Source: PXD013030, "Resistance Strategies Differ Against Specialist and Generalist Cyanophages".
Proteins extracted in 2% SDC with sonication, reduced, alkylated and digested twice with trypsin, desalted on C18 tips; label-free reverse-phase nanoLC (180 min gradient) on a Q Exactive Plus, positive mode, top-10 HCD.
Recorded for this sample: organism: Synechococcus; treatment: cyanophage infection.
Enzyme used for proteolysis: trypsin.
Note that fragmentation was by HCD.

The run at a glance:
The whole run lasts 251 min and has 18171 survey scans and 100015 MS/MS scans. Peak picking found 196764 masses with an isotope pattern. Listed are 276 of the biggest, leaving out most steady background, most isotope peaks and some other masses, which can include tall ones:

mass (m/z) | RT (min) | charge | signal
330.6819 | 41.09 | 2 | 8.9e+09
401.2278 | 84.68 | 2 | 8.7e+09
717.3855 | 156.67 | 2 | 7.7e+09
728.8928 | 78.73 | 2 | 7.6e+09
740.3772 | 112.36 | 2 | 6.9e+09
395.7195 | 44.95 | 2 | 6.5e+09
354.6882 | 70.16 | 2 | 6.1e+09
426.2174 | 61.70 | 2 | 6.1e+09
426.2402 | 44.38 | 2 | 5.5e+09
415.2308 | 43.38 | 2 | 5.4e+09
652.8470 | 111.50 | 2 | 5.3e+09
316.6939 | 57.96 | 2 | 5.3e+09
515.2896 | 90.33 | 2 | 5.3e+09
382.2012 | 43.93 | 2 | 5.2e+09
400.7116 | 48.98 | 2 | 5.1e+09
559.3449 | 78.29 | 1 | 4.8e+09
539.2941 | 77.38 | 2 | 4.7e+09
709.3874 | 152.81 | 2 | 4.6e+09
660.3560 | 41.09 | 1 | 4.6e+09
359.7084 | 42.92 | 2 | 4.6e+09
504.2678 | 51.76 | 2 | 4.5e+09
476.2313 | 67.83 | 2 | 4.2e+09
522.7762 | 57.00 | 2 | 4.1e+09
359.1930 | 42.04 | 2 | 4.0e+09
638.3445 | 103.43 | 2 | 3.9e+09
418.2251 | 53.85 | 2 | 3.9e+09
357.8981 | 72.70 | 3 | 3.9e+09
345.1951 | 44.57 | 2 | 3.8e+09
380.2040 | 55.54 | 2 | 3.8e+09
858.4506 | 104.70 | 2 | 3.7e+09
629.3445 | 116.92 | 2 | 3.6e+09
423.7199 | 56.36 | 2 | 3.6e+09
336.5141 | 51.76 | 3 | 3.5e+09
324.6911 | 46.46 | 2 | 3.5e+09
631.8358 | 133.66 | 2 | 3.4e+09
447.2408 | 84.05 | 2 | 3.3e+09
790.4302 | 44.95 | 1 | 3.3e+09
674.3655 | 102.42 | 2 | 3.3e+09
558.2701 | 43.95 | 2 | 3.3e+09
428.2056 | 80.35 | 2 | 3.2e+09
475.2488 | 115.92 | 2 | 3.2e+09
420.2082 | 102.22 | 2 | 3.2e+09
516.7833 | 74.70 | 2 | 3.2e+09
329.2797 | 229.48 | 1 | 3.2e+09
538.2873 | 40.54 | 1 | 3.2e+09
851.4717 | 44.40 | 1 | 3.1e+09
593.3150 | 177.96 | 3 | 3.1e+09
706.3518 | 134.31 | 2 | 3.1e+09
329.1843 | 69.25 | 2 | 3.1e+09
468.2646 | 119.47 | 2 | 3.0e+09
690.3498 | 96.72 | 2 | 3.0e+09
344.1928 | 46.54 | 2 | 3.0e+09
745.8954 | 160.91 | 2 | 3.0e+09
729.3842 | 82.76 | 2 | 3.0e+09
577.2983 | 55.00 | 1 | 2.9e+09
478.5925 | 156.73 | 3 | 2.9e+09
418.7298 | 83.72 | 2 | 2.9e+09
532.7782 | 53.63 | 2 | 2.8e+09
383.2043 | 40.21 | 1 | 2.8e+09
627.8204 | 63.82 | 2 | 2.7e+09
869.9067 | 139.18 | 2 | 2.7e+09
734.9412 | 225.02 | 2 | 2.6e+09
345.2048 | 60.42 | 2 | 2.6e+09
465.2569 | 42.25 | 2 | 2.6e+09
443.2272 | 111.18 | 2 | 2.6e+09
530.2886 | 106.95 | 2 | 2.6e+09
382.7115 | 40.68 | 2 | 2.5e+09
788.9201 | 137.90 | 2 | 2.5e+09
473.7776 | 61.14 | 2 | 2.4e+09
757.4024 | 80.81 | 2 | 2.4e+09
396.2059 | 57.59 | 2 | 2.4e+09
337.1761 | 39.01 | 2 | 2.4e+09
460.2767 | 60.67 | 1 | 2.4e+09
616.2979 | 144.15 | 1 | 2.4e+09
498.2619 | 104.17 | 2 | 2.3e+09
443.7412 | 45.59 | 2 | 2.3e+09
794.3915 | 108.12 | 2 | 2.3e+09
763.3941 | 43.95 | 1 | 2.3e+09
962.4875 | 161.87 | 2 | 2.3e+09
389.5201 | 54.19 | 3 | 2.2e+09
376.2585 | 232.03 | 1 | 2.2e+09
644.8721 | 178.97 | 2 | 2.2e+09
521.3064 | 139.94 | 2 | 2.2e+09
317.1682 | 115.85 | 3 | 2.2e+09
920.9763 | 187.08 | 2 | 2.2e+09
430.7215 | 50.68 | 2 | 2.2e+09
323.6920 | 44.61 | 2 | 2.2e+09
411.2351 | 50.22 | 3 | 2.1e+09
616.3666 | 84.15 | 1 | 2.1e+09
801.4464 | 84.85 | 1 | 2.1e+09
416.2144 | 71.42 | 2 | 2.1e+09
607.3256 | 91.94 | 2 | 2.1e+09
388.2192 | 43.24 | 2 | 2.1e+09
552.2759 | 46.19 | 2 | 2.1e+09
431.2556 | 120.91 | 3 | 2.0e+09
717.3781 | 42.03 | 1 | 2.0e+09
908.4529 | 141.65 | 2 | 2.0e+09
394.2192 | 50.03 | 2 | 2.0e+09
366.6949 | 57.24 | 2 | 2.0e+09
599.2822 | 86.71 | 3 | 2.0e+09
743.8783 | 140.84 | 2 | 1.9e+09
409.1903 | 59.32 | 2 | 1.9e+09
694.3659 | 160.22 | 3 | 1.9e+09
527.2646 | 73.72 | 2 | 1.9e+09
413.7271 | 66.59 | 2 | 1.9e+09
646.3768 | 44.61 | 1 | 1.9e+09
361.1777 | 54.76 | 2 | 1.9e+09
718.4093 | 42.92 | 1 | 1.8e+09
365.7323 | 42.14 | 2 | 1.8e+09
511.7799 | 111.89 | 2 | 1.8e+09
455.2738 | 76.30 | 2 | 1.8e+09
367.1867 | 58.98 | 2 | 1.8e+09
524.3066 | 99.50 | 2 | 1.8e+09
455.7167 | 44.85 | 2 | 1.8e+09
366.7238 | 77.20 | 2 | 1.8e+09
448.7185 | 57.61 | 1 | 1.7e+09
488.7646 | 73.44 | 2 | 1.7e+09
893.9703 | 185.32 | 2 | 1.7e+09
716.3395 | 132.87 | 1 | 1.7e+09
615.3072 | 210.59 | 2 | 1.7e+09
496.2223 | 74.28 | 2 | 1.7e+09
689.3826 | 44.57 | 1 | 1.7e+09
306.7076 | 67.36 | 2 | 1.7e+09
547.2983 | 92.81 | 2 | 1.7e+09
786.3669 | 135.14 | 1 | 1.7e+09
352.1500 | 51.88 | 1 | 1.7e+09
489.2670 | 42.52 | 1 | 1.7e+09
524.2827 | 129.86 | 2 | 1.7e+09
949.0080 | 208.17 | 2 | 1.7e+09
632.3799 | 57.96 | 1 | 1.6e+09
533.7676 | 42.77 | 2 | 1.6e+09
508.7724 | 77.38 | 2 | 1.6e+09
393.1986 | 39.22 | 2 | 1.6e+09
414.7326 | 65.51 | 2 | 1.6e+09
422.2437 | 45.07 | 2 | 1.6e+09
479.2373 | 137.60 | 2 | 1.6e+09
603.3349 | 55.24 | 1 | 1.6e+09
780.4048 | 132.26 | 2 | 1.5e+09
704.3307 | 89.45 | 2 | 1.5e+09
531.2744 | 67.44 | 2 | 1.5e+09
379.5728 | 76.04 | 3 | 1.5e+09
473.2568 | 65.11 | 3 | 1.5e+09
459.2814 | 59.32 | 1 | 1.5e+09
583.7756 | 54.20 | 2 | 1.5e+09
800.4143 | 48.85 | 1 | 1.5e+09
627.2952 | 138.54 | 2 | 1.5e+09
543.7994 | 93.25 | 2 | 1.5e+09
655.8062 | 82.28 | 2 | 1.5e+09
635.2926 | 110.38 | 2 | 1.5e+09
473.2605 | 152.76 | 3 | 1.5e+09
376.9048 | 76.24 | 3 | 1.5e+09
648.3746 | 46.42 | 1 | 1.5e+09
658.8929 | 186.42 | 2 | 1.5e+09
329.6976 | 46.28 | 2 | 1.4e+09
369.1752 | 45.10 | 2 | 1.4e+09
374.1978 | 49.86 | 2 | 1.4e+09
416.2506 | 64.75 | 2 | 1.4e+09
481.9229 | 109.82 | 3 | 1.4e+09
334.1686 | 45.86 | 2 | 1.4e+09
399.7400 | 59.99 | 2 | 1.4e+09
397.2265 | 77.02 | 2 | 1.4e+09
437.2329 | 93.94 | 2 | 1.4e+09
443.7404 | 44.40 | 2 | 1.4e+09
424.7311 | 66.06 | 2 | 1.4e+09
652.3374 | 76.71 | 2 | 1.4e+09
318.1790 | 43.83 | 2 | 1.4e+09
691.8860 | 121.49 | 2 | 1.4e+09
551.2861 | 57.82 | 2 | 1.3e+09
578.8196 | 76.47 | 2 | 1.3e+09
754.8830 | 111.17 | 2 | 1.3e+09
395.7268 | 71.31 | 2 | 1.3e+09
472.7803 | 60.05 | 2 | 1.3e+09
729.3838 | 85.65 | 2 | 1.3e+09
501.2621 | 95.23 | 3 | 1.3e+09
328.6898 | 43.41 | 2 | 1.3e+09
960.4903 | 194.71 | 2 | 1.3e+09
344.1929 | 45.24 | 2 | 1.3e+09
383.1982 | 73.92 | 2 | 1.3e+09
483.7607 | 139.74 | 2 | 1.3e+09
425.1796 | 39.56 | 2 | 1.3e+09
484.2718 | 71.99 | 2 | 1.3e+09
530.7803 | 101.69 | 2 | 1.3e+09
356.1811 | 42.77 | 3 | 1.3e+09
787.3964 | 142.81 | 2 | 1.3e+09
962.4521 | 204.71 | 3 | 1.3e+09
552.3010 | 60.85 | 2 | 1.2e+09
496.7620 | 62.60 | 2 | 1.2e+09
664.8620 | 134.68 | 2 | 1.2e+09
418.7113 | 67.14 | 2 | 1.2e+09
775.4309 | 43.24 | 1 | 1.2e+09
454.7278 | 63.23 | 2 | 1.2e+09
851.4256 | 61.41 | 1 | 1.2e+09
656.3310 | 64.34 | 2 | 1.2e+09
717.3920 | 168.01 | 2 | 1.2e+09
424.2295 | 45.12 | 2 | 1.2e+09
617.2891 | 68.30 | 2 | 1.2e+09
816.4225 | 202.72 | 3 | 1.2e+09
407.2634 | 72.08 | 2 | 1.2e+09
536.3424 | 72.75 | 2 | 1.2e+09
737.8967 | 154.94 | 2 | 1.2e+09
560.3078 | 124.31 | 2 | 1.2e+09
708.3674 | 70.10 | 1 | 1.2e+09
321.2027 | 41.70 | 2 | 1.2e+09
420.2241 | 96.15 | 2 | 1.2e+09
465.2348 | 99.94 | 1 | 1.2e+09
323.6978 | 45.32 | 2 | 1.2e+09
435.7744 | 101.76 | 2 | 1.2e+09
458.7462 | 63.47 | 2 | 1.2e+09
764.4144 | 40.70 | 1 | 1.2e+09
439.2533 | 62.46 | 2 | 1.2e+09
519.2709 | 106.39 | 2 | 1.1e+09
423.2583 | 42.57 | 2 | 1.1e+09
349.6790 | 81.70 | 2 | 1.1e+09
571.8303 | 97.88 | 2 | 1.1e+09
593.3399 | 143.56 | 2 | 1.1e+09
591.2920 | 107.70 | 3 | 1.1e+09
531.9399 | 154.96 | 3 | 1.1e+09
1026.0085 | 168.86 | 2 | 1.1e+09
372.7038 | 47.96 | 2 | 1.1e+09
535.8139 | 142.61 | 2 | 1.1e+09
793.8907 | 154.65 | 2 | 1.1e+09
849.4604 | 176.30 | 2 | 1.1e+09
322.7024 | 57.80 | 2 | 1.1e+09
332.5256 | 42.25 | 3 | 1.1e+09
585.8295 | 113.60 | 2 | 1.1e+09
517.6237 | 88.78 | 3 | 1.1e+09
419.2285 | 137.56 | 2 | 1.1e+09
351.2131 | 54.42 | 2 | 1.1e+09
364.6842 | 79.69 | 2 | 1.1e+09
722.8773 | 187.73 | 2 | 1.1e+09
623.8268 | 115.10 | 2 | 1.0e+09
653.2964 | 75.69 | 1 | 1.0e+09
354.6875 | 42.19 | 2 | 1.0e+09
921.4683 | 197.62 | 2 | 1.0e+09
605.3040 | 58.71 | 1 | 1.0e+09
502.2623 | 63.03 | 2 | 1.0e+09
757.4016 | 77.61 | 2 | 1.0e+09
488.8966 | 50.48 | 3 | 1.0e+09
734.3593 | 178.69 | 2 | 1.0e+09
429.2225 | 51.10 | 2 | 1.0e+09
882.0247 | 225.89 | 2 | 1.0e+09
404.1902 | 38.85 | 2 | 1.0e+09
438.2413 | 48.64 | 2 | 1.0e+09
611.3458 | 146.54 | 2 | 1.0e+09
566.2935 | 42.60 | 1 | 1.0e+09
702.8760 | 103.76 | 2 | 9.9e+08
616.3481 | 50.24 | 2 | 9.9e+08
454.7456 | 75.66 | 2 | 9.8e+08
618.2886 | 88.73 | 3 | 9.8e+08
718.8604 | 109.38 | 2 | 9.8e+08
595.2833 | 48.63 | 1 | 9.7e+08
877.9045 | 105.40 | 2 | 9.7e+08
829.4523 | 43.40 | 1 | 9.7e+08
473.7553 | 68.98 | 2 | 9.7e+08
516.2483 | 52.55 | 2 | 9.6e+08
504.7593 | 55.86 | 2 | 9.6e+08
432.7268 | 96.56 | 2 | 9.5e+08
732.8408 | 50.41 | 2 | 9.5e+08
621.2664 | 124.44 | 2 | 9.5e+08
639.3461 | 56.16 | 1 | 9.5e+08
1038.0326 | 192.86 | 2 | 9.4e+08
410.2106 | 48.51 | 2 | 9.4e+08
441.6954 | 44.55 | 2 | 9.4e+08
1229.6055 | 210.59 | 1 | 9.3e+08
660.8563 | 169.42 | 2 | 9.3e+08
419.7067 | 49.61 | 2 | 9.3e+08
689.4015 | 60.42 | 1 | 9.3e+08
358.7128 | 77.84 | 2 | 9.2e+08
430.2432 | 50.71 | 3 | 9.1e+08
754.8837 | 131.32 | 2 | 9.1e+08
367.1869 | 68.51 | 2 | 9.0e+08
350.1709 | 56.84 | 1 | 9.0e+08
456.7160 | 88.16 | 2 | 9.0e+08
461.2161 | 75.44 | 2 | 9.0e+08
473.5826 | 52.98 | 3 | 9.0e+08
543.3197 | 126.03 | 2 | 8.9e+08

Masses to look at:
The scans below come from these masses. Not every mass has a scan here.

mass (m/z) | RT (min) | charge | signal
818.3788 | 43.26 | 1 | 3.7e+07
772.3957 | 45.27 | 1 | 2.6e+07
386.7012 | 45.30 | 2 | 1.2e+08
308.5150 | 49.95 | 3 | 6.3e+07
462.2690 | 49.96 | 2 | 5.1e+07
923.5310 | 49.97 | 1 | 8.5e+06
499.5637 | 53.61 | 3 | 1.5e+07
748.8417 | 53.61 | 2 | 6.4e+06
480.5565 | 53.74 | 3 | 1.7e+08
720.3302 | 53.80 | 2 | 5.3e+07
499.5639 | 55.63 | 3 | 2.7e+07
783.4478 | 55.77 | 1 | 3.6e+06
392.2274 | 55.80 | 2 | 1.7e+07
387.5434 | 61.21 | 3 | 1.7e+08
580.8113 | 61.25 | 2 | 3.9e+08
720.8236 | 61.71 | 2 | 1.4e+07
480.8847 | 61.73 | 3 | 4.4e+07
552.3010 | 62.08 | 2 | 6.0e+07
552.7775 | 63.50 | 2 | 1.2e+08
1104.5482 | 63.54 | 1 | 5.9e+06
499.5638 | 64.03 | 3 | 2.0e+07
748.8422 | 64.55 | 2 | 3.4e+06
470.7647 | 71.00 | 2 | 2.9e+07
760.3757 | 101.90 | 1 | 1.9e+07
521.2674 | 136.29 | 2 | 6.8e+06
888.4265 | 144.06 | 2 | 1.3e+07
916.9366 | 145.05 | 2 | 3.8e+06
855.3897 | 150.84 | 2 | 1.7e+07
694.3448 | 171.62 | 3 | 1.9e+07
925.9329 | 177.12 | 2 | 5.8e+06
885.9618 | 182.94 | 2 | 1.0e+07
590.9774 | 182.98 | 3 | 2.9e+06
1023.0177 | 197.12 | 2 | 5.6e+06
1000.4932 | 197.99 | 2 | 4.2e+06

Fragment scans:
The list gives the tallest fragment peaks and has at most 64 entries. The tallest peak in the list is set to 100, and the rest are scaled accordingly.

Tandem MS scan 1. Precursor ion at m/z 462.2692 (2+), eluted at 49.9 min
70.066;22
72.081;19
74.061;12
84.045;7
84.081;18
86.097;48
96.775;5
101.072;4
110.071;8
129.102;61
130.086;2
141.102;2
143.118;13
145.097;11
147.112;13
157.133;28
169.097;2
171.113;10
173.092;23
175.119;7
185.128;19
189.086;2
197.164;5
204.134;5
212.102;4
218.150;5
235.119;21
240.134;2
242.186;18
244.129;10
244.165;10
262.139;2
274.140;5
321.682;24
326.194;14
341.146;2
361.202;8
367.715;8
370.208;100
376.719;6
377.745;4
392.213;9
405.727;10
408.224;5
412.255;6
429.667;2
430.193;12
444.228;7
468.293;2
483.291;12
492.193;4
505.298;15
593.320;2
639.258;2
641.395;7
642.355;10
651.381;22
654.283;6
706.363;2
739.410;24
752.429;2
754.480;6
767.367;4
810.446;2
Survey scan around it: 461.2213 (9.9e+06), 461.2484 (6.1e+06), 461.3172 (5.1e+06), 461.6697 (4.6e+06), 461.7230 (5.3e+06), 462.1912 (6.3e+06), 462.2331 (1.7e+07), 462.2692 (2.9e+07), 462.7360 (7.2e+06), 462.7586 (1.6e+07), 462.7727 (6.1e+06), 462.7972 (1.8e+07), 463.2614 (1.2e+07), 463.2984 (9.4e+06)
Fragment matches: imm(P) 70.066 | imm(T) 74.061 | imm(K-NH3) 84.081 | imm(L/I) 86.097 | imm(H) 110.071 | y1-H2O 129.102 | y1-NH3 130.086 | internal AP-CO 141.102 | y1 147.112 | a2 157.133 | internal AP 169.097 | b2 185.128 | internal TS 189.086 | y2 204.134 | internal PH 235.119 | y3-NH3 274.140 | y6^2+ 321.682 | y7-H2O^2+ 361.202 | y7^2+ 370.208 | y4 392.213 | y8^2+ 405.727 | y5 505.298 | y6 642.355 | y7 739.410 | y8 810.446
Candidate: IAPHLTSGK (near certain, 99%)

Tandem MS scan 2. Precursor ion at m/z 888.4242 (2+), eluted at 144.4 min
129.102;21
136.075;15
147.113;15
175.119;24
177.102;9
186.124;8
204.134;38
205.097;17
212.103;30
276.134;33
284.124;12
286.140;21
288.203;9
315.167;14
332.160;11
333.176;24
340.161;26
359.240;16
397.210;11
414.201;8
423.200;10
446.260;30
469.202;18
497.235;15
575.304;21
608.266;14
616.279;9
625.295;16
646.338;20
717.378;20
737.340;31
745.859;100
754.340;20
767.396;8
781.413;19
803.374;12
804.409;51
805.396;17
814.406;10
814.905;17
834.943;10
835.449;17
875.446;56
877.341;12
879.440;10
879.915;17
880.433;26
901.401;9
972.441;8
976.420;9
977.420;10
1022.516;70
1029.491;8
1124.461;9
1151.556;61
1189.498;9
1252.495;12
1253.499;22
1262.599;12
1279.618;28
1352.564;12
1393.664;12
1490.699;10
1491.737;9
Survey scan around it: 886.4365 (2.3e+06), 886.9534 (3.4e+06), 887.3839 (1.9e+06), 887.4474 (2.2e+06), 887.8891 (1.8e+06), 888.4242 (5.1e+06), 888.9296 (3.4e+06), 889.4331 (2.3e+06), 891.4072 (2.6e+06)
Fragment matches: y1-H2O 129.102 | y1 147.113 | y2-H2O 186.124 | y2 204.134 | internal PN 212.103 | b3 286.140 | y3-H2O 315.167 | y3 333.176 | internal PNQ 340.161 | y4 446.260 | internal PNQE 469.202 | b5 497.235 | y5 575.304 | b6-NH3 608.266 | b6 625.295 | y6 646.338 | y7 717.378 | y14-NH3^2+ 737.340 | y14^2+ 745.859 | b7 754.340 | y15^2+ 803.374 | y8 804.409 | y9 875.446 | precursor-NH3^2+ 879.915 | b8 901.401 | b9 972.441 | y10 1022.516 | y11 1151.556 | y12-NH3 1262.599 | y12 1279.618 | y13 1393.664 | y14 1490.699
Candidate: IGDPNQEFASAAELEGK (near certain, 99%)

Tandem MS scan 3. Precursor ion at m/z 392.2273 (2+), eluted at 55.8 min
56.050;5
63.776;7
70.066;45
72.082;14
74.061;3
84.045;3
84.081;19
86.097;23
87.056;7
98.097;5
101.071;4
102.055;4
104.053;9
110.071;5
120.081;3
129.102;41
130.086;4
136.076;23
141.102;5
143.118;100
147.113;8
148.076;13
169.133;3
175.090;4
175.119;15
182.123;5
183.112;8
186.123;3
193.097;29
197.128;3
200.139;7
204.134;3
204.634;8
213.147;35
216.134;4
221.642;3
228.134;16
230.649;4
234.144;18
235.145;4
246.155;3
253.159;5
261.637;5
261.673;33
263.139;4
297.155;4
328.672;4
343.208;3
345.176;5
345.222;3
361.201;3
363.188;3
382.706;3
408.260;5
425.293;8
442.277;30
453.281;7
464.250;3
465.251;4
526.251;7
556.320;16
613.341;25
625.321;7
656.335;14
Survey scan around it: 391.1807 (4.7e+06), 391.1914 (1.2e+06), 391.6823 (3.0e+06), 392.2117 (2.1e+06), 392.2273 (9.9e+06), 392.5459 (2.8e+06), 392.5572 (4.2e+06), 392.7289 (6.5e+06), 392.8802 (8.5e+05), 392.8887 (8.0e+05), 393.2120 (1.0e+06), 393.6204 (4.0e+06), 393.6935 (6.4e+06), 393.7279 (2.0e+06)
Fragment matches: imm(P) 70.066 | imm(V) 72.082 | imm(L/I) 86.097 | imm(N) 87.056 | a1 143.118 | internal PV-CO 169.133 | y1 175.119 | internal PV 197.128 | a2 200.139 | y4^2+ 221.642 | b2 228.134 | y2 246.155 | y3 345.222 | y4 442.277 | y5 556.320 | y6 613.341
Candidate: [+57.0215]-LGNPVAR (very likely, 85%)

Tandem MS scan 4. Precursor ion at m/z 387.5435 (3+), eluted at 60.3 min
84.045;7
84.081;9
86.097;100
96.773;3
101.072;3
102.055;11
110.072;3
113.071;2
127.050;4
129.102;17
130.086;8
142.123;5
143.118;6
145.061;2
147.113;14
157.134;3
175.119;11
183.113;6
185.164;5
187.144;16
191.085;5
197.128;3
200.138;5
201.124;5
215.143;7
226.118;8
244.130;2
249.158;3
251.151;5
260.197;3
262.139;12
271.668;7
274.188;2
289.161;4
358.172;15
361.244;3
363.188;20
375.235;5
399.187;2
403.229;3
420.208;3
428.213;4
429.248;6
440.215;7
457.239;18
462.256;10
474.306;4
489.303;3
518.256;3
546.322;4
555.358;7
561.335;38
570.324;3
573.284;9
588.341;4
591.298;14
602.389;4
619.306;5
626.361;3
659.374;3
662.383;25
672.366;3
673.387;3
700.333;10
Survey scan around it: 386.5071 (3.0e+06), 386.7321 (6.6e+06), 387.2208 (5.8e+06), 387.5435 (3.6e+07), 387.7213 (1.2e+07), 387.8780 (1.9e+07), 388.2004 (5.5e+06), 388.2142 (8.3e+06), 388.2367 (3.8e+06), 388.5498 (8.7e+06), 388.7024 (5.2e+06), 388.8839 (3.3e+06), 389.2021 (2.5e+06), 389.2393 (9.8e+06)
Fragment matches: imm(E-H2O) 84.045 | imm(K-NH3) 84.081 | imm(L/I) 86.097 | imm(E) 102.055 | b2-H2O^2+ 113.071 | y1-H2O 129.102 | y1-NH3 130.086 | y1 147.113 | internal VT-H2O 183.113 | internal VT 201.124 | b2-NH3 226.118 | y2-H2O 244.130 | y2 262.139 | b3 358.172 | y3 363.188 | a4 429.248 | b4-NH3 440.215 | b4 457.239 | y4 462.256 | b5 570.324 | y5-H2O 573.284 | y5 591.298
Candidate: [+57.0215]-GKDVIEVTDK (likely, 70%)

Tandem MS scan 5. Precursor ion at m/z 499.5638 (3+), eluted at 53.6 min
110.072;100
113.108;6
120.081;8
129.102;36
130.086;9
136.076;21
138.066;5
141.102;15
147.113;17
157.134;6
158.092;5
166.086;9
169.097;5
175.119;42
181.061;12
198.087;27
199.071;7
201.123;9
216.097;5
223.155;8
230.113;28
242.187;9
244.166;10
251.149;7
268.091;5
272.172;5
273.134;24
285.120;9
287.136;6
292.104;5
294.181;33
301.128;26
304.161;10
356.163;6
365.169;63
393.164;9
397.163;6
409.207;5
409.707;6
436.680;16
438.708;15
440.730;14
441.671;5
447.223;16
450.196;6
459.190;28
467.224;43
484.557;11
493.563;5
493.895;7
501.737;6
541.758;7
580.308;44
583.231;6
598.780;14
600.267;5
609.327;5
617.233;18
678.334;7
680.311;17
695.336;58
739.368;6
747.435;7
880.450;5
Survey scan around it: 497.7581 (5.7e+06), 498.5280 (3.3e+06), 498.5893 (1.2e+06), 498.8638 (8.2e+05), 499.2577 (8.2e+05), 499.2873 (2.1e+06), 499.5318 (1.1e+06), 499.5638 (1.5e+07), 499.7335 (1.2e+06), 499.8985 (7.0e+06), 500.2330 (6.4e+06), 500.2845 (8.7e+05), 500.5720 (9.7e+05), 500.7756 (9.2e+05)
Fragment matches: imm(H) 110.072 | imm(Y) 136.076 | y1-NH3 158.092 | y1 175.119 | a2 273.134 | y2-NH3 287.136 | b2 301.128 | y2 304.161 | b6-NH3^2+ 393.164 | b3-H2O 397.163 | y6^2+ 440.730 | y3-NH3 450.196 | b7^2+ 459.190 | y3 467.224 | precursor-H2O^3+ 493.563 | precursor-H2O^3+ isotope 493.895 | y8^2+ 541.758 | y4 580.308 | y9^2+ 598.780 | b5 617.233 | y10^2+ 680.311 | y5 695.336 | y6 880.450
Candidate: HYNSDK[+57.0215]DLYER (very likely, 90%)

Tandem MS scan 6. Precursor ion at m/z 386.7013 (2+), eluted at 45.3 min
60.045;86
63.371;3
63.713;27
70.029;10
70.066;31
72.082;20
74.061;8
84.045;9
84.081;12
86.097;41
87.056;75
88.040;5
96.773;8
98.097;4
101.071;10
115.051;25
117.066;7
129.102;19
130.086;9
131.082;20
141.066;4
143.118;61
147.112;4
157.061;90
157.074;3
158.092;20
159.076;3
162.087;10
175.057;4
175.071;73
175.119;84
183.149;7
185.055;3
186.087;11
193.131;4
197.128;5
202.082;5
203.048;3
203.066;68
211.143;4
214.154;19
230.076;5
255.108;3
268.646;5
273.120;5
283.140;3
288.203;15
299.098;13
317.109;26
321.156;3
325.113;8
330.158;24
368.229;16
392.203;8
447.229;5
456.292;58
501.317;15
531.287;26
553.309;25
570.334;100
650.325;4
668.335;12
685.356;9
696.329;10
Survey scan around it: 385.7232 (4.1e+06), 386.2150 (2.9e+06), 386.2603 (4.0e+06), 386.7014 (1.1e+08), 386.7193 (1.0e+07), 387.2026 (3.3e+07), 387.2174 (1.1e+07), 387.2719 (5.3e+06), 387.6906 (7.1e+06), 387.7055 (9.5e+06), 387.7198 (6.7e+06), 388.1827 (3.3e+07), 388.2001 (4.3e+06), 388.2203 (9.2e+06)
Fragment matches: a1 60.045 | imm(P) 70.066 | imm(L/I) 86.097 | imm(N) 87.056 | imm(D) 88.040 | y1-NH3 158.092 | a2 175.071 | y1 175.119 | internal PI-CO 183.149 | b2-H2O 185.055 | internal NA 186.087 | internal DN-CO 202.082 | b2 203.066 | internal PI 211.143 | internal DN 230.076 | internal NAP 283.140 | y2 288.203 | b3-H2O 299.098 | b3 317.109 | y3-NH3 368.229 | y4 456.292 | y5-NH3 553.309 | y5 570.334 | y6-NH3 668.335 | y6 685.356
Candidate: SDNAPIR (near certain, 98%)

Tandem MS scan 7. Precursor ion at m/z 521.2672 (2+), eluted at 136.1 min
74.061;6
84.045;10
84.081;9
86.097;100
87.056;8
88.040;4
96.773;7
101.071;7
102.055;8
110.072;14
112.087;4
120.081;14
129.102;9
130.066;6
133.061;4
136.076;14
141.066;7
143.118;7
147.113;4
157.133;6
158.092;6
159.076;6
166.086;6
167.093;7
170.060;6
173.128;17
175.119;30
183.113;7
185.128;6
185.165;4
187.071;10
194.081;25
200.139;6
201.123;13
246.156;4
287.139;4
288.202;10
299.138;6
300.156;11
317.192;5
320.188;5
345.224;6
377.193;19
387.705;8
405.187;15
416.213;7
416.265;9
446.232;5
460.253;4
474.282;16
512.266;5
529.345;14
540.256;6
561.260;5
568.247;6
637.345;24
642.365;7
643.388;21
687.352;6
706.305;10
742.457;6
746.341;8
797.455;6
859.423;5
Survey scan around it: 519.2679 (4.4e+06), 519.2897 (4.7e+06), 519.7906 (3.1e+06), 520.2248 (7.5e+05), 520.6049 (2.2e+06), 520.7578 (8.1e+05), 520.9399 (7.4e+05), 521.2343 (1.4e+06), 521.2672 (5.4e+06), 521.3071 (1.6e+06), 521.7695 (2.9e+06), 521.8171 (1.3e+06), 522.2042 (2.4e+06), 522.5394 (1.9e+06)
Fragment matches: a1 84.045 | imm(L/I) 86.097 | imm(Q) 101.071 | imm(H) 110.072 | imm(R-NH3) 112.087 | imm(Y) 136.076 | y1-NH3 158.092 | y1 175.119 | a2 183.113 | b2-NH3 194.081 | y2 288.202 | a4 377.193 | y5^2+ 387.705 | b4 405.187 | y6^2+ 416.213 | y3 474.282 | precursor-H2O^2+ 512.266 | a5 540.256 | b5 568.247 | y4 637.345
Candidate: [-17.0265]-QVGHYWLR (near certain, 99%)

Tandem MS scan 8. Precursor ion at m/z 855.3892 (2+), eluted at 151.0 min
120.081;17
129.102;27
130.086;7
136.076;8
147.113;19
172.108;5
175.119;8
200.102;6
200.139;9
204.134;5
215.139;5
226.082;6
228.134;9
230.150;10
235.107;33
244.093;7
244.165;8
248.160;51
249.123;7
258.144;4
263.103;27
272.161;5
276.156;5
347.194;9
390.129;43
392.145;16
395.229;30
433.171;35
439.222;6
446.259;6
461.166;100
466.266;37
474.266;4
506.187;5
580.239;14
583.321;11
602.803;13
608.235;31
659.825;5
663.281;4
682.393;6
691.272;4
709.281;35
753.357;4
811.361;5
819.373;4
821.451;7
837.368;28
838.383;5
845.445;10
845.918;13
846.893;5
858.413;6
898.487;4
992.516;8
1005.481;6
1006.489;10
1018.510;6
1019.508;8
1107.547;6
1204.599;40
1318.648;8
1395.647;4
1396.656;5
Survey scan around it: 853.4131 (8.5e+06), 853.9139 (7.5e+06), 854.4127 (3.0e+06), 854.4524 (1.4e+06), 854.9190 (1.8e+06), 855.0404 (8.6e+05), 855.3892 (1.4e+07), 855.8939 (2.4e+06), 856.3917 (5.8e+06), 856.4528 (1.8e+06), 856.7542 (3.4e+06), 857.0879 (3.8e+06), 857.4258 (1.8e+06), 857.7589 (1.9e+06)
Fragment matches: imm(F) 120.081 | y1-H2O 129.102 | y1-NH3 130.086 | imm(Y) 136.076 | y1 147.113 | a2 235.107 | y2-H2O 258.144 | b2 263.103 | y2 276.156 | y3 347.194 | b3 392.145 | y4 446.259 | b4 506.187 | y5 583.321 | y10^2+ 602.803 | y11^2+ 659.825 | y6 682.393 | y7 845.445 | y8 992.516 | y9 1107.547 | y10 1204.599 | y11 1318.648
Candidate: DFENPDFYVHVAEK (very likely, 90%)

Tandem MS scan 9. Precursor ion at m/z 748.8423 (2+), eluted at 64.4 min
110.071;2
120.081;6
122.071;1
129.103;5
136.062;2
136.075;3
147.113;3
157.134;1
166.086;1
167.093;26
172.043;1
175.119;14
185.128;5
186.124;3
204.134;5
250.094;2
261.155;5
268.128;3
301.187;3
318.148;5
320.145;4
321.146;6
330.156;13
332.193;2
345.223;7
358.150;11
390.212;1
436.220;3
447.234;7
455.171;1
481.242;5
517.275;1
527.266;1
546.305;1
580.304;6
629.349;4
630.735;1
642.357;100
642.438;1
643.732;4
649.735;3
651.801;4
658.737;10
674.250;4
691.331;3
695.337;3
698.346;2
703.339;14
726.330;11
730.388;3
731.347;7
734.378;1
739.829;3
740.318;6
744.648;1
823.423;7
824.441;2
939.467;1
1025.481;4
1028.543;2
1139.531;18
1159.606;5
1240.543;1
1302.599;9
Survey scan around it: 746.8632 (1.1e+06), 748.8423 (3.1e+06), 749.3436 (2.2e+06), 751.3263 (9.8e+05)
Same neutral mass as scan 5, in a different charge state, but 11 min later. A modification may sit on another residue here, which would move the fragments between the two sites. Recurring here: that scan's y1, y4 and y5.
Fragment matches: imm(H) 110.071 | imm(Y) 136.075 | a1 167.093 | y1 175.119 | a2 330.156 | b2 358.150 | b3-NH3 455.171 | y4 580.304 | y10^2+ 651.801 | b5 674.250 | y5 695.337 | precursor-H2O^2+ 739.829 | precursor-NH3^2+ 740.318 | y6 823.423 | y8 1025.481 | y9 1139.531 | y10 1302.599
Candidate: [+57.0215]-HYNSDKDLYER (toss-up, 60%); else H[+57.0215]YNSDKDLYER (long shot, 30%)
These differ only in where the modification sits.

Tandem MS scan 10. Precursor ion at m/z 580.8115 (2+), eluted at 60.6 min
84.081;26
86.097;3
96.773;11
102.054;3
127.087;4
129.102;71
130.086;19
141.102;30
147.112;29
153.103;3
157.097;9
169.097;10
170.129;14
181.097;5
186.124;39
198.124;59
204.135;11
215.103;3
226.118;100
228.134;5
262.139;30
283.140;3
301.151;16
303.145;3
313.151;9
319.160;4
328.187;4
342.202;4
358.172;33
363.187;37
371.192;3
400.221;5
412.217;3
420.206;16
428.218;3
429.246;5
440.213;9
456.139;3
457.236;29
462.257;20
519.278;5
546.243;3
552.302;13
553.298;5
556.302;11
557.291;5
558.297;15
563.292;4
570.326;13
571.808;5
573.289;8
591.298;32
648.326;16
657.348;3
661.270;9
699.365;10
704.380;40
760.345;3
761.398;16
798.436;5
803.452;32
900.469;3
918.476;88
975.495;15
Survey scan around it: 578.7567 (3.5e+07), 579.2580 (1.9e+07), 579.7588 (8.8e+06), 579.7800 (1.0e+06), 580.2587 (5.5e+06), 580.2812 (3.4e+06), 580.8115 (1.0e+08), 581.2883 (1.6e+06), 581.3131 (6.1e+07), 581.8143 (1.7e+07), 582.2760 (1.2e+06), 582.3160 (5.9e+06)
Fragment matches: imm(K-NH3) 84.081 | imm(L/I) 86.097 | imm(E) 102.054 | y1-H2O 129.102 | y1-NH3 130.086 | y1 147.112 | internal DV 215.103 | b2-NH3 226.118 | y2 262.139 | internal DVI 328.187 | internal VIE 342.202 | b3 358.172 | y3 363.187 | a4 429.246 | b4-NH3 440.213 | b4 457.236 | y4 462.257 | b5-NH3 553.298 | b5 570.326 | precursor-H2O^2+ 571.808 | y5-H2O 573.289 | y5 591.298 | b6 699.365 | y6 704.380 | b7 798.436 | y7 803.452 | y8-H2O 900.469 | y8 918.476
Candidate: [+57.0215]-GKDVIEVTDK (toss-up, 45%); else GKD[+57.0215]VIEVTDK (long shot, 15%); else GK[+57.0215]DVIEVTDK (long shot, 15%)
These differ only in where the modification sits.

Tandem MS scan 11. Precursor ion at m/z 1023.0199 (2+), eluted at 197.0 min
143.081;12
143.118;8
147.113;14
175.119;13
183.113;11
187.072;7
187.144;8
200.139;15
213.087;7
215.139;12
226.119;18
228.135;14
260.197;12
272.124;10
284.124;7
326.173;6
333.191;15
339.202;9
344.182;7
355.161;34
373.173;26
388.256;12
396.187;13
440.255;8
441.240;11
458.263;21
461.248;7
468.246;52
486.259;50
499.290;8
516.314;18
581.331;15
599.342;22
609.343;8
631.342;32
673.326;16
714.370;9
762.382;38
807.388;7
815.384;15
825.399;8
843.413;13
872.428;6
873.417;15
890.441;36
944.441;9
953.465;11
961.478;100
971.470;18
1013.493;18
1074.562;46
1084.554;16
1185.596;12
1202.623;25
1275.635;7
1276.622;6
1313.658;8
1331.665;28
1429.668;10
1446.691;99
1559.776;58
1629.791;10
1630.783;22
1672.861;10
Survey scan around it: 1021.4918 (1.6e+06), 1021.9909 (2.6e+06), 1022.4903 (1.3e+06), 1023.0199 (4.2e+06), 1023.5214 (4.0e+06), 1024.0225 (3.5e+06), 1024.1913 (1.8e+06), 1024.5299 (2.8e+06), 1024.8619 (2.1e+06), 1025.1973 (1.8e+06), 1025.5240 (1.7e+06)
Fragment matches: b2 143.081 | y1 147.113 | internal TL-CO 187.144 | internal TL 215.139 | y2 260.197 | b3 272.124 | internal ETL-H2O 326.173 | internal ETL 344.182 | b4-H2O 355.161 | b4 373.173 | y3 388.256 | a5 458.263 | b5-H2O 468.246 | b5 486.259 | y4-NH3 499.290 | y4 516.314 | b6-H2O 581.331 | b6 599.342 | y5 631.342 | b7 714.370 | y6 762.382 | b8-H2O 825.399 | b8 843.413 | y7-H2O 872.428 | y7-NH3 873.417 | y7 890.441 | b9-H2O 953.465 | y8 961.478 | b9 971.470 | y9 1074.562 | b10 1084.554 | y10-NH3 1185.596 | y10 1202.623 | y11-H2O 1313.658 | y11 1331.665 | y12-NH3 1429.668 | y12 1446.691 | y13 1559.776 | y14 1672.861
Candidate: AAETLIDEQIAQMDQQLK (near certain, 99%)

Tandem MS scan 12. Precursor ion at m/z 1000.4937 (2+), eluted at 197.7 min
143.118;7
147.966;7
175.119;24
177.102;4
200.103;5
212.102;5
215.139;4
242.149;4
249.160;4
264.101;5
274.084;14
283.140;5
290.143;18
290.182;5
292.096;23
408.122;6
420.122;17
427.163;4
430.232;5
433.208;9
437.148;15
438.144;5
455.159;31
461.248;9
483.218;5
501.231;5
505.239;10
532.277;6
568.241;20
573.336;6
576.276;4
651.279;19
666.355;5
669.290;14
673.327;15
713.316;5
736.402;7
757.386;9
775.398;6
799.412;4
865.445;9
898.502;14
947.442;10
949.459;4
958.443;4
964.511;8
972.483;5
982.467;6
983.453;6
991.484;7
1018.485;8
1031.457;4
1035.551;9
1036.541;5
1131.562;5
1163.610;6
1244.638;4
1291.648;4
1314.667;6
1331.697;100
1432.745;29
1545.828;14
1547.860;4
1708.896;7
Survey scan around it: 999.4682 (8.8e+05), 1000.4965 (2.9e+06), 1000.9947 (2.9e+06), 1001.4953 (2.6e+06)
Fragment matches: y1 175.119 | internal AQ 200.103 | internal LT 215.139 | a2 264.101 | b2-H2O 274.084 | y2 290.143 | b2 292.096 | a3 427.163 | b3-H2O 437.148 | b3 455.159 | b4 568.241 | y5 573.336 | b5-H2O 651.279 | y12^2+ 666.355 | b5 669.290 | y6 736.402 | y7 865.445 | b8-H2O 947.442 | y8 964.511 | b9-CH4SO 972.483 | precursor-H2O^2+ 991.484 | y9 1035.551 | y10 1163.610 | y12-NH3 1314.667 | y12 1331.697 | y13 1432.745 | y14 1545.828 | y15 1708.896
Candidate: [+57.0215]-M[+15.9949]SYLTPAQAVEYGLIDR (likely, 70%)

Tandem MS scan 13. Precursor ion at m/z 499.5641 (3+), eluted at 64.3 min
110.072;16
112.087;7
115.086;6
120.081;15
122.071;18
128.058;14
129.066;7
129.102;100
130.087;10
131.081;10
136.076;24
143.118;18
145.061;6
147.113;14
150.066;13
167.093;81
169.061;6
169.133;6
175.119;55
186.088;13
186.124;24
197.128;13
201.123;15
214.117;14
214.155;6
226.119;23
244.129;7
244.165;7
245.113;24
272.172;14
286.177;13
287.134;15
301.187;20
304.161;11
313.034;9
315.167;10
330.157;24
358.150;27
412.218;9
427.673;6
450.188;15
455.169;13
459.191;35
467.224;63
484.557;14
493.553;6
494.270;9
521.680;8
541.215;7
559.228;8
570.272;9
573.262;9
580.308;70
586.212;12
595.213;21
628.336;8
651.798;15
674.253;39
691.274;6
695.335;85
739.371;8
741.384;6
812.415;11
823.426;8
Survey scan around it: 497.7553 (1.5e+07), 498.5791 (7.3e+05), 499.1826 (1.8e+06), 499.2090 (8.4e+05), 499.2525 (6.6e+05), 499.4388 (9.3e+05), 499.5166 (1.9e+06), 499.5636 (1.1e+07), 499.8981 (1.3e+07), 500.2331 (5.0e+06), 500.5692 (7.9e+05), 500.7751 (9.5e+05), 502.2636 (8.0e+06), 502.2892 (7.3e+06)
Same precursor as scan 5, but 11 min later. A modification may sit on another residue here, which would move the fragments between the two sites. Recurring here: that scan's b7^2+, y1, y2, y3, y4 and y5.
Fragment matches: imm(H) 110.072 | imm(R-NH3) 112.087 | imm(Y) 136.076 | a1 167.093 | y1 175.119 | internal DK 244.129 | y2-NH3 287.134 | y2 304.161 | a2 330.157 | b2 358.150 | y6^2+ 412.218 | b7-H2O^2+ 450.188 | b3-NH3 455.169 | b7^2+ 459.191 | y3 467.224 | b4-H2O 541.215 | b4 559.228 | y9^2+ 570.272 | y4 580.308 | y10^2+ 651.798 | b5 674.253 | y5 695.335 | y6 823.426
Candidate: [+57.0215]-HYNSDKDLYER (likely, 75%); else H[+57.0215]YNSDKDLYER (long shot, 15%)
These differ only in where the modification sits.

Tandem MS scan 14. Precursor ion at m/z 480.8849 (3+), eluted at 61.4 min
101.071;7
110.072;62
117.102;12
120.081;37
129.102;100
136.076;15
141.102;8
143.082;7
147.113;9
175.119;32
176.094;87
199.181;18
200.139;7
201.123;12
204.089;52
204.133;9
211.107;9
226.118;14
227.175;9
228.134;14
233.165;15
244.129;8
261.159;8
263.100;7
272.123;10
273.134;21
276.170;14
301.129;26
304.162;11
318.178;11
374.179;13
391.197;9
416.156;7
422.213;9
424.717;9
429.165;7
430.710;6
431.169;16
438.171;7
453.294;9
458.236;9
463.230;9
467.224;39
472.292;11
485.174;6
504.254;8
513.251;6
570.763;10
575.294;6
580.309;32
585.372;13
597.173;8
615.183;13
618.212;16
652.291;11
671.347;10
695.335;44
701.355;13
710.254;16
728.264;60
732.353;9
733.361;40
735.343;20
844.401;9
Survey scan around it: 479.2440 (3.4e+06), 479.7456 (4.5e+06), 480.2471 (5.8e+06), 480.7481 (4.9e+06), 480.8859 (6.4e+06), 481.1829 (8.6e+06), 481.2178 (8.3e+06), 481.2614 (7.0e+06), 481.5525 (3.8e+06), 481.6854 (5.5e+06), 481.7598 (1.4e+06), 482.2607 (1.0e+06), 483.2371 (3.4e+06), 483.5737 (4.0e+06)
Relative to scan 5, the neutral mass is about 56.04 Da lighter. Shared peaks include scan 5's b2, y1, y2, y3, y4 and y5. Moved by the same mass, divided by the ion's charge: scan 5's b7^2+ to 431.169, y9^2+ to 570.763, y10^2+ to 652.291.
Fragment matches: imm(H) 110.072 | imm(Y) 136.076 | y1 175.119 | a2 273.134 | b2 301.129 | y2 304.162 | b3 416.156 | b7^2+ 431.169 | y3 467.224 | b4-H2O 485.174 | y8^2+ 513.251 | y9^2+ 570.763 | y4 580.309 | b5 618.212 | y10^2+ 652.291 | y5 695.335
Candidate: HYN[+0.9840]SDKDLYER (near certain, 99%)

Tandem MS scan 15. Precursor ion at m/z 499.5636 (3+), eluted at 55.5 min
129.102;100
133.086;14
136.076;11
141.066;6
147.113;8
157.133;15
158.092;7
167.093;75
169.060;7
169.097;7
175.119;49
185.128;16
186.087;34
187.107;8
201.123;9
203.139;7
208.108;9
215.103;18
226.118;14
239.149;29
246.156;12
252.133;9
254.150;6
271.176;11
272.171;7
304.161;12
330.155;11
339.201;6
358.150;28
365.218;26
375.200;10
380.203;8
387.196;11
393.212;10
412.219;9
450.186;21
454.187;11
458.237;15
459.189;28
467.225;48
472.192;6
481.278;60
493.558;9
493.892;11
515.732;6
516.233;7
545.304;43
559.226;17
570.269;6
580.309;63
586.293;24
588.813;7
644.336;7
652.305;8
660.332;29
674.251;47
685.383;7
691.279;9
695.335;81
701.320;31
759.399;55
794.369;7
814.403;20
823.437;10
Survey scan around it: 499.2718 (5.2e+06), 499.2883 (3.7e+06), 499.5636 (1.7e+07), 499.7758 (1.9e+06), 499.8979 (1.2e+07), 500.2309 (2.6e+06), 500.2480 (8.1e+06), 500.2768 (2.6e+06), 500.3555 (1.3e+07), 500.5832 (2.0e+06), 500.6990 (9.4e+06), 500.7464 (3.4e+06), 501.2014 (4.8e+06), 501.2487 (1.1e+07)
Fragment matches: imm(Y) 136.076 | y1-NH3 158.092 | a1 167.093 | y1 175.119 | y2 304.161 | a2 330.155 | b2 358.150 | y6^2+ 412.219 | b7-H2O^2+ 450.186 | b3-H2O 454.187 | b7^2+ 459.189 | y3 467.225 | b3 472.192 | precursor-H2O^3+ 493.558 | precursor-NH3^3+ 493.892 | b8^2+ 515.732 | b8^2+ isotope 516.233 | b4 559.226 | y9^2+ 570.269 | y4 580.309 | b5 674.251 | y5 695.335 | y6 823.437
Candidate: [+57.0215]-HYNSDKDLYER (toss-up, 45%); else H[+57.0215]YNSDKDLYER (long shot, 25%)
These differ only in where the modification sits.

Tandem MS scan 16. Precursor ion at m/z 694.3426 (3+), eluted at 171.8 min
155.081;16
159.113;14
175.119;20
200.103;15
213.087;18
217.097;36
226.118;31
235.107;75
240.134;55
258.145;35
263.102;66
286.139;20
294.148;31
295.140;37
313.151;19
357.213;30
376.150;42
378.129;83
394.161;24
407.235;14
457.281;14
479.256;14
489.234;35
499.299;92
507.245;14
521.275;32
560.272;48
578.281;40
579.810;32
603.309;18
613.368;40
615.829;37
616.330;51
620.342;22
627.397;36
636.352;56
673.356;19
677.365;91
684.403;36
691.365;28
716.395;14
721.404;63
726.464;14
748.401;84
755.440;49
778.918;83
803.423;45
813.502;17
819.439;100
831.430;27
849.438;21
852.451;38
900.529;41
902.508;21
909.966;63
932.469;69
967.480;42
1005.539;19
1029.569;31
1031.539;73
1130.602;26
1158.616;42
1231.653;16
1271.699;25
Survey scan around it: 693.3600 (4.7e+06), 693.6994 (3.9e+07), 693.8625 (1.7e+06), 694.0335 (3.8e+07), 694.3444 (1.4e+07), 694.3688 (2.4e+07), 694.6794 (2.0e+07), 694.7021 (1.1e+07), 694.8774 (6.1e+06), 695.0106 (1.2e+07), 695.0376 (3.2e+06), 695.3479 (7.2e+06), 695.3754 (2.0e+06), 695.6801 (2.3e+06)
Fragment matches: y1 175.119 | a2 235.107 | b2 263.102 | internal DGL 286.139 | b3 378.129 | y4 499.299 | y10^2+ 579.810 | y5 627.397 | y11^2+ 636.352 | y13^2+ 721.404 | y6 726.464 | y14^2+ 778.918 | y7 813.502 | y15^2+ 852.451 | y8 900.529 | y16^2+ 909.966 | y17^2+ 967.480 | y9 1029.569 | y10 1158.616 | y11 1271.699
Candidate: FDDFDGLLEESSVKPVQR (near certain, 99%)
Likely co-fragmented peptide: ETYLALGTPGASVAAGVNLM[+15.9949]K/3 at m/z 693.70, with y2 294.148 | b3 394.161 | y3 407.235 | b4 507.245 | y4 521.275 | b5 578.281 | y5 620.342 | y6 677.365 | b6 691.365 | y7 748.401 | y8 819.439 | b8 849.438 | y10 1005.539

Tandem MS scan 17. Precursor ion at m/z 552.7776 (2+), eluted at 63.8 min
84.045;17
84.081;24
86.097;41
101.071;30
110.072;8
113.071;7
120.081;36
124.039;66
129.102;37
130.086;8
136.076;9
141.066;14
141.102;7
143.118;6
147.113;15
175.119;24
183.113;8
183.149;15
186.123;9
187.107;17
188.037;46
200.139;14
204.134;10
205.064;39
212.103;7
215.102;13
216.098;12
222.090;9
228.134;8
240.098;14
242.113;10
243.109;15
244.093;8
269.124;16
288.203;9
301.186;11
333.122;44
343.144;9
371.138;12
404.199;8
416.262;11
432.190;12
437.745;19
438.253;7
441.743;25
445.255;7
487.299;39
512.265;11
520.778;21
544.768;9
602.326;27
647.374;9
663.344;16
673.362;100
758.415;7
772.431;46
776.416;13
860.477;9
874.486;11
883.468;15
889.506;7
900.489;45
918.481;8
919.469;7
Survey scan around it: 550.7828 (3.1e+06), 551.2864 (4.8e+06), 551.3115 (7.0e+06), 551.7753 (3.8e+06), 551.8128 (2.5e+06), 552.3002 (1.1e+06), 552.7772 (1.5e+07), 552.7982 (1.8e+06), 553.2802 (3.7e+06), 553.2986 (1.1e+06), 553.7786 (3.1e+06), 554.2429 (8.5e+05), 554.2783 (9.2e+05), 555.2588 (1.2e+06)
Fragment matches: imm(Q-NH3) 84.045 | imm(L/I) 86.097 | imm(Q) 101.071 | b2-CH4SO 141.066 | y1 175.119 | internal QV-CO 200.139 | b2 205.064 | internal QV 228.134 | b3-CH4SO 269.124 | y2 288.203 | b3 333.122 | a4 404.199 | y3 416.262 | b4 432.190 | y8-H2O^2+ 441.743 | y4 487.299 | precursor-CH4SO^2+ 520.778 | y5 602.326 | y6 673.362 | y7 772.431 | y8-NH3 883.468 | y8 900.489
Candidate: GM[+15.9949]QVADAQLR (near certain, 99%)

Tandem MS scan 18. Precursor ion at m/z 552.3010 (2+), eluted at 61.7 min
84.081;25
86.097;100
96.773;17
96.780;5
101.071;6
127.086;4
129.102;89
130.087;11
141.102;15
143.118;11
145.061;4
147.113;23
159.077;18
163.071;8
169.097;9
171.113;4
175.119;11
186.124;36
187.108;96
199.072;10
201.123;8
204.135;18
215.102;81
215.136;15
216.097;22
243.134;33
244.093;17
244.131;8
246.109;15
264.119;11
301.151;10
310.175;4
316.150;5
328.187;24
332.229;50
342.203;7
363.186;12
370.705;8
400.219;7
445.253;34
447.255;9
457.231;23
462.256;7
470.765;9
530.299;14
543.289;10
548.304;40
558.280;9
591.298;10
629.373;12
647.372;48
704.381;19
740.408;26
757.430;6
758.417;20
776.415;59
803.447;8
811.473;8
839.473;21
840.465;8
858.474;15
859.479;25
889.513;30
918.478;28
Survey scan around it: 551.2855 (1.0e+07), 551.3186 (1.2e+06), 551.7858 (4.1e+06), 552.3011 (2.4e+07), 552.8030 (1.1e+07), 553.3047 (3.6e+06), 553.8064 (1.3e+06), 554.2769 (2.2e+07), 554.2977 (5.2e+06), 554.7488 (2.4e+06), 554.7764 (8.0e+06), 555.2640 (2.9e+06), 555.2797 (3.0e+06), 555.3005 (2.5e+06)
Fragment matches: imm(K-NH3) 84.081 | imm(L/I) 86.097 | y1-H2O 129.102 | y1-NH3 130.087 | y1 147.113 | b2-NH3 169.097 | b2 186.124 | y2-H2O 244.131 | b3 301.151 | internal VTD 316.150 | internal DVI 328.187 | internal VIE 342.203 | y3 363.186 | b4 400.219 | internal DVIE 457.231 | y4 462.256 | y5 591.298 | y6 704.381 | y7 803.447 | y8 918.478
Candidate: GKDVIEVTDK (near certain, 99%)

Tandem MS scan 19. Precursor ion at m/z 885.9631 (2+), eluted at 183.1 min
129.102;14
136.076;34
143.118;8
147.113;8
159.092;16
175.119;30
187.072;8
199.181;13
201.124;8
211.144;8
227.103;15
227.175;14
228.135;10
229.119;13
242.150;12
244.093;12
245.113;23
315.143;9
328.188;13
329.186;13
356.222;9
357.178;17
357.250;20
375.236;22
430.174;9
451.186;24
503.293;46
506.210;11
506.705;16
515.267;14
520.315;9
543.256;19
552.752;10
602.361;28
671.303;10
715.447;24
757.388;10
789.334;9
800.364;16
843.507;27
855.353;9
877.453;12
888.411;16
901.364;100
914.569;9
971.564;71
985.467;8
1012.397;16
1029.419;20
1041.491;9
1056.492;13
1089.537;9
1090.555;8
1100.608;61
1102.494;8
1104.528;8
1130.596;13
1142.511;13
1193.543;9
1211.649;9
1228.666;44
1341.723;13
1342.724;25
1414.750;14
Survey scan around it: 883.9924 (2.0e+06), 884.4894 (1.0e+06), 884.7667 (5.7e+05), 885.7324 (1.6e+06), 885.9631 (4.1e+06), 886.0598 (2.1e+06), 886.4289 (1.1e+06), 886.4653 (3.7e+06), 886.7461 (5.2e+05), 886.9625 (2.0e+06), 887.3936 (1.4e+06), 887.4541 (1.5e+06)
Fragment matches: a2 143.118 | imm(W) 159.092 | y1 175.119 | internal GE 187.072 | internal SI 201.124 | b3 228.135 | internal QL 242.150 | internal GGE 244.093 | internal WQ 315.143 | b4 357.178 | y3 375.236 | internal GGEW 430.174 | y4 503.293 | b5 543.256 | y5 602.361 | y6 715.447 | b7 800.364 | y7 843.507 | precursor-NH3^2+ 877.453 | y9 971.564 | y10 1100.608 | y11-NH3 1211.649 | y11 1228.666 | y12 1414.750
Candidate: LGGEWQEGAQLVQSIR (near certain, 99%)

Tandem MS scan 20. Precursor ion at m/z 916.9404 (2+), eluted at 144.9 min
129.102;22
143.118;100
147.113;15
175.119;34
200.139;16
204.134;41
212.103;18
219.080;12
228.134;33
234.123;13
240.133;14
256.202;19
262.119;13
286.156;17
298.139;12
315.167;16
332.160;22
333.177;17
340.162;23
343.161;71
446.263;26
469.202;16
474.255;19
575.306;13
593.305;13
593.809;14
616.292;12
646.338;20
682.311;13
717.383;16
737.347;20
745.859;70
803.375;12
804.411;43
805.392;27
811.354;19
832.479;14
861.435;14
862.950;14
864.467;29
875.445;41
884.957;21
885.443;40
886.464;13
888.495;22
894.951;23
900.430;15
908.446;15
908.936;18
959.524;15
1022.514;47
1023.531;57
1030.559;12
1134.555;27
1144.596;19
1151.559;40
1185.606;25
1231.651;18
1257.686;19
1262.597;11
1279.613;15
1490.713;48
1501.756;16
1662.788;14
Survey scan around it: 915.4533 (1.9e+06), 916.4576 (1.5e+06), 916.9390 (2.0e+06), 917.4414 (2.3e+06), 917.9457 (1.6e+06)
Relative to scan 2, the neutral mass is about 57.03 Da heavier. Recurring here: scan 2's y8, y9, y10, y11, y12, y14, y14^2+ and y15^2+. Moved by the same mass: scan 2's b7 to 811.354.
Fragment matches: y1-H2O 129.102 | a1 143.118 | y1 147.113 | a2 200.139 | y2 204.134 | internal PN 212.103 | b2 228.134 | a3 315.167 | y3 333.177 | internal PNQ 340.162 | b3 343.161 | y4 446.263 | internal PNQE 469.202 | y5 575.306 | y6 646.338 | b6 682.311 | y7 717.383 | y14-NH3^2+ 737.347 | y14^2+ 745.859 | y15^2+ 803.375 | y8 804.411 | b7 811.354 | y9 875.445 | y10 1022.514 | y11 1151.559 | y12-NH3 1262.597 | y12 1279.613 | y14 1490.713
Candidate: [+57.0215]-IGDPNQEFASAAELEGK (likely, 70%)

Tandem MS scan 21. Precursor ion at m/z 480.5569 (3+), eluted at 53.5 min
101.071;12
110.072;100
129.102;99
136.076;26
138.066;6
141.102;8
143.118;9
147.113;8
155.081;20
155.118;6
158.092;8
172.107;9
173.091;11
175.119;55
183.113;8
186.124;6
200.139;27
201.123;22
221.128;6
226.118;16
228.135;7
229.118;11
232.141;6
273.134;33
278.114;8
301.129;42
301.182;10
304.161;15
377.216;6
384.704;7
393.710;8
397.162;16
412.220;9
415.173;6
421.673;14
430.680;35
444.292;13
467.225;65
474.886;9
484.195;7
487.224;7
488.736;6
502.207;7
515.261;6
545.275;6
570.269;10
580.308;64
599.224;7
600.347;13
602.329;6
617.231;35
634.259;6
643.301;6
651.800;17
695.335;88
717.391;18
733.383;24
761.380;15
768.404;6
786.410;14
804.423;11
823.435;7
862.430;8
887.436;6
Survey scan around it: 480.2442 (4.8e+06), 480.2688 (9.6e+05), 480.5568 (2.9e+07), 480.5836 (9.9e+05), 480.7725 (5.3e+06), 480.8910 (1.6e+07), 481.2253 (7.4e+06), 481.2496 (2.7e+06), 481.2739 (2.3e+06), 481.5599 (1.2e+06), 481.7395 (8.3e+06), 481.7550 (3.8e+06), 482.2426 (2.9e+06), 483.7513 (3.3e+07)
Against scan 5, the neutral mass is about 57.02 Da lighter. Shared peaks include scan 5's b2, b5, y1, y2, y3, y4 and y5. Moved by the same mass, divided by the ion's charge: that scan's b7^2+ to 430.680, y6 to 823.435, y6^2+ to 412.220, y9^2+ to 570.269, y10^2+ to 651.800.
Fragment matches: imm(H) 110.072 | imm(Y) 136.076 | y1-NH3 158.092 | y1 175.119 | internal DL-CO 201.123 | internal DL 229.118 | a2 273.134 | internal YN 278.114 | b2 301.129 | y2 304.161 | b3-H2O 397.162 | y6^2+ 412.220 | b3 415.173 | b7-H2O^2+ 421.673 | b7^2+ 430.680 | y3 467.225 | b4-H2O 484.195 | b8^2+ 487.224 | b4 502.207 | y9^2+ 570.269 | y4 580.308 | b5-H2O 599.224 | b5 617.231 | y10^2+ 651.800 | y5 695.335 | y6 823.435
Candidate: HYNSDKDLYER (near certain, 99%)

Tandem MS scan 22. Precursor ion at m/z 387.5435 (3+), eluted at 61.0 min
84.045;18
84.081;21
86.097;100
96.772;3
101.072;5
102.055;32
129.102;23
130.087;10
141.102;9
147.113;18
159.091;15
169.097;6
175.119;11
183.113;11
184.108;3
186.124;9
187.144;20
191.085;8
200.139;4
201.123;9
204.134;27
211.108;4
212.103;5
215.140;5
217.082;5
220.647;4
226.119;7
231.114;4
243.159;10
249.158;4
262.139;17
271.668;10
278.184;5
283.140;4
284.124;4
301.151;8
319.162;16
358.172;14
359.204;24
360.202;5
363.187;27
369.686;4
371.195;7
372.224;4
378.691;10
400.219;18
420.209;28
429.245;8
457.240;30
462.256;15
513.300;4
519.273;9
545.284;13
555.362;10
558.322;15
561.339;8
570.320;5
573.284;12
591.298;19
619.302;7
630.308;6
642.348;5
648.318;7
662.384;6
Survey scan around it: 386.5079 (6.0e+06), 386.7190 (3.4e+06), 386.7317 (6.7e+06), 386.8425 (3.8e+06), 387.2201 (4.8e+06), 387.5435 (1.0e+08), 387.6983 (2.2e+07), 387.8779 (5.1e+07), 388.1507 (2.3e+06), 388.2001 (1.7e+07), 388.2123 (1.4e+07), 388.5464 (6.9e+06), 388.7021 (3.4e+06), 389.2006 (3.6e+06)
Relative to scan 18, the neutral mass is about 57.02 Da heavier. Recurring here: that scan's b2, b3, b4 and y1. Shifted by that mass: that scan's y3 to 420.209, y4 to 519.273, y5 to 648.318.
Fragment matches: imm(E-H2O) 84.045 | imm(K-NH3) 84.081 | imm(L/I) 86.097 | imm(E) 102.055 | y1-H2O 129.102 | y1-NH3 130.087 | y1 147.113 | b2-NH3 169.097 | b2 186.124 | b3-H2O 283.140 | b3-NH3 284.124 | b3 301.151 | y2 319.162 | a4 372.224 | b4 400.219 | y3 420.209 | b5 513.300 | y4 519.273 | y5-H2O 630.308 | b6 642.348 | y5 648.318
Candidate: GKDVIEVTD[+57.0215]K (toss-up, 60%); else GKDVIE[+57.0215]VTDK (long shot, 10%)
These differ only in where the modification sits.

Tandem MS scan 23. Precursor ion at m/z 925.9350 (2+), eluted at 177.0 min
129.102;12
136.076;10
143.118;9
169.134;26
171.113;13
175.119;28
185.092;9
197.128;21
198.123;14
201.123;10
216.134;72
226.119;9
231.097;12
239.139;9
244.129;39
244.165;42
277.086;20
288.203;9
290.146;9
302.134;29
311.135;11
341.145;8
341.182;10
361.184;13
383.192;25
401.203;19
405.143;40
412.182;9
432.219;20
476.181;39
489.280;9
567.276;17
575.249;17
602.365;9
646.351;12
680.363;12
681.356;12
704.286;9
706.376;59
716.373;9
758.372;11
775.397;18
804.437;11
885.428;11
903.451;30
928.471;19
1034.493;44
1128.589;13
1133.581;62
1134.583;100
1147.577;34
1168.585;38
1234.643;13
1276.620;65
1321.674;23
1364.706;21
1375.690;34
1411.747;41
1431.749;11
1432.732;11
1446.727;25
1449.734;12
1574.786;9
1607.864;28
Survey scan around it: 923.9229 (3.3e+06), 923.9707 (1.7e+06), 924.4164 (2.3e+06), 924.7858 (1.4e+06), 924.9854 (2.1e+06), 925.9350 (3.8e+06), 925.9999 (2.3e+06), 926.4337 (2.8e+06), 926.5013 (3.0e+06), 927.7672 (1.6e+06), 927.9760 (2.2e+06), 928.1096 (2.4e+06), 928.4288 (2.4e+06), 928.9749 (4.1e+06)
Fragment matches: y1 175.119 | b2 277.086 | y2 290.146 | b3-CH4SO 341.145 | y3 361.184 | b3 405.143 | b4-CH4SO 412.182 | y4 432.219 | b4 476.181 | b5 575.249 | y6 646.351 | b6 704.286 | y7-NH3 758.372 | y7 775.397 | y8 903.451 | y9 1034.493 | y10 1147.577 | y11 1276.620 | y12 1375.690 | y13 1446.727 | y14 1574.786
Candidate: M[+15.9949]EQAVELMQETLAADR (near certain, 99%)

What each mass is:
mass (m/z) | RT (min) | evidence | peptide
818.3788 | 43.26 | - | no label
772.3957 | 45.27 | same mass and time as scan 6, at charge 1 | SDNAPIR
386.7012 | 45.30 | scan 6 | SDNAPIR
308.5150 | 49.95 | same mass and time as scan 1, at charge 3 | IAPHLTSGK
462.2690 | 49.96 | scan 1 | IAPHLTSGK
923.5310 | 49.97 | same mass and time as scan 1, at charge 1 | IAPHLTSGK
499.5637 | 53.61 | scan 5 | HYNSDK[+57.0215]DLYER
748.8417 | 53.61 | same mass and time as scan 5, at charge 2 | HYNSDK[+57.0215]DLYER
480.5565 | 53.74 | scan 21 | HYNSDKDLYER
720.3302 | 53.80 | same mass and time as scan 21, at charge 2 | HYNSDKDLYER
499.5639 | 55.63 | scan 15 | [+57.0215]-HYNSDKDLYER (only a guess)
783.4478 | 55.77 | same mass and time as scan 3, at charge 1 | [+57.0215]-LGNPVAR
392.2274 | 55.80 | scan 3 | [+57.0215]-LGNPVAR
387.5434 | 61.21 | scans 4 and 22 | [+57.0215]-GKDVIEVTDK (uncertain)
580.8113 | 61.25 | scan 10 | [+57.0215]-GKDVIEVTDK (only a guess)
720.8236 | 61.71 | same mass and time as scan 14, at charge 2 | HYN[+0.9840]SDKDLYER
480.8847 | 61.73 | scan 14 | HYN[+0.9840]SDKDLYER
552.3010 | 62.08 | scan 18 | GKDVIEVTDK
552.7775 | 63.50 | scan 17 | GM[+15.9949]QVADAQLR
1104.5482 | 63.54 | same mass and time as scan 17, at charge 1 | GM[+15.9949]QVADAQLR
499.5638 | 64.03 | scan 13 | [+57.0215]-HYNSDKDLYER (site uncertain)
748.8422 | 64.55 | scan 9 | [+57.0215]-HYNSDKDLYER (site uncertain)
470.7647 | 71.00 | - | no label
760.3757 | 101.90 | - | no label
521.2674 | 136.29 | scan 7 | [-17.0265]-QVGHYWLR
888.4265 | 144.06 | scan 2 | IGDPNQEFASAAELEGK
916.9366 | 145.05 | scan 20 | [+57.0215]-IGDPNQEFASAAELEGK (uncertain)
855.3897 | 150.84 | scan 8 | DFENPDFYVHVAEK
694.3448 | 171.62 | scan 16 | FDDFDGLLEESSVKPVQR
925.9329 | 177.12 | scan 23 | M[+15.9949]EQAVELMQETLAADR
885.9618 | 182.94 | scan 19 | LGGEWQEGAQLVQSIR
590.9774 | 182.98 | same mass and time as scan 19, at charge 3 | LGGEWQEGAQLVQSIR
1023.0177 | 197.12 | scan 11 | AAETLIDEQIAQMDQQLK
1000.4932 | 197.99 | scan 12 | [+57.0215]-M[+15.9949]SYLTPAQAVEYGLIDR (uncertain)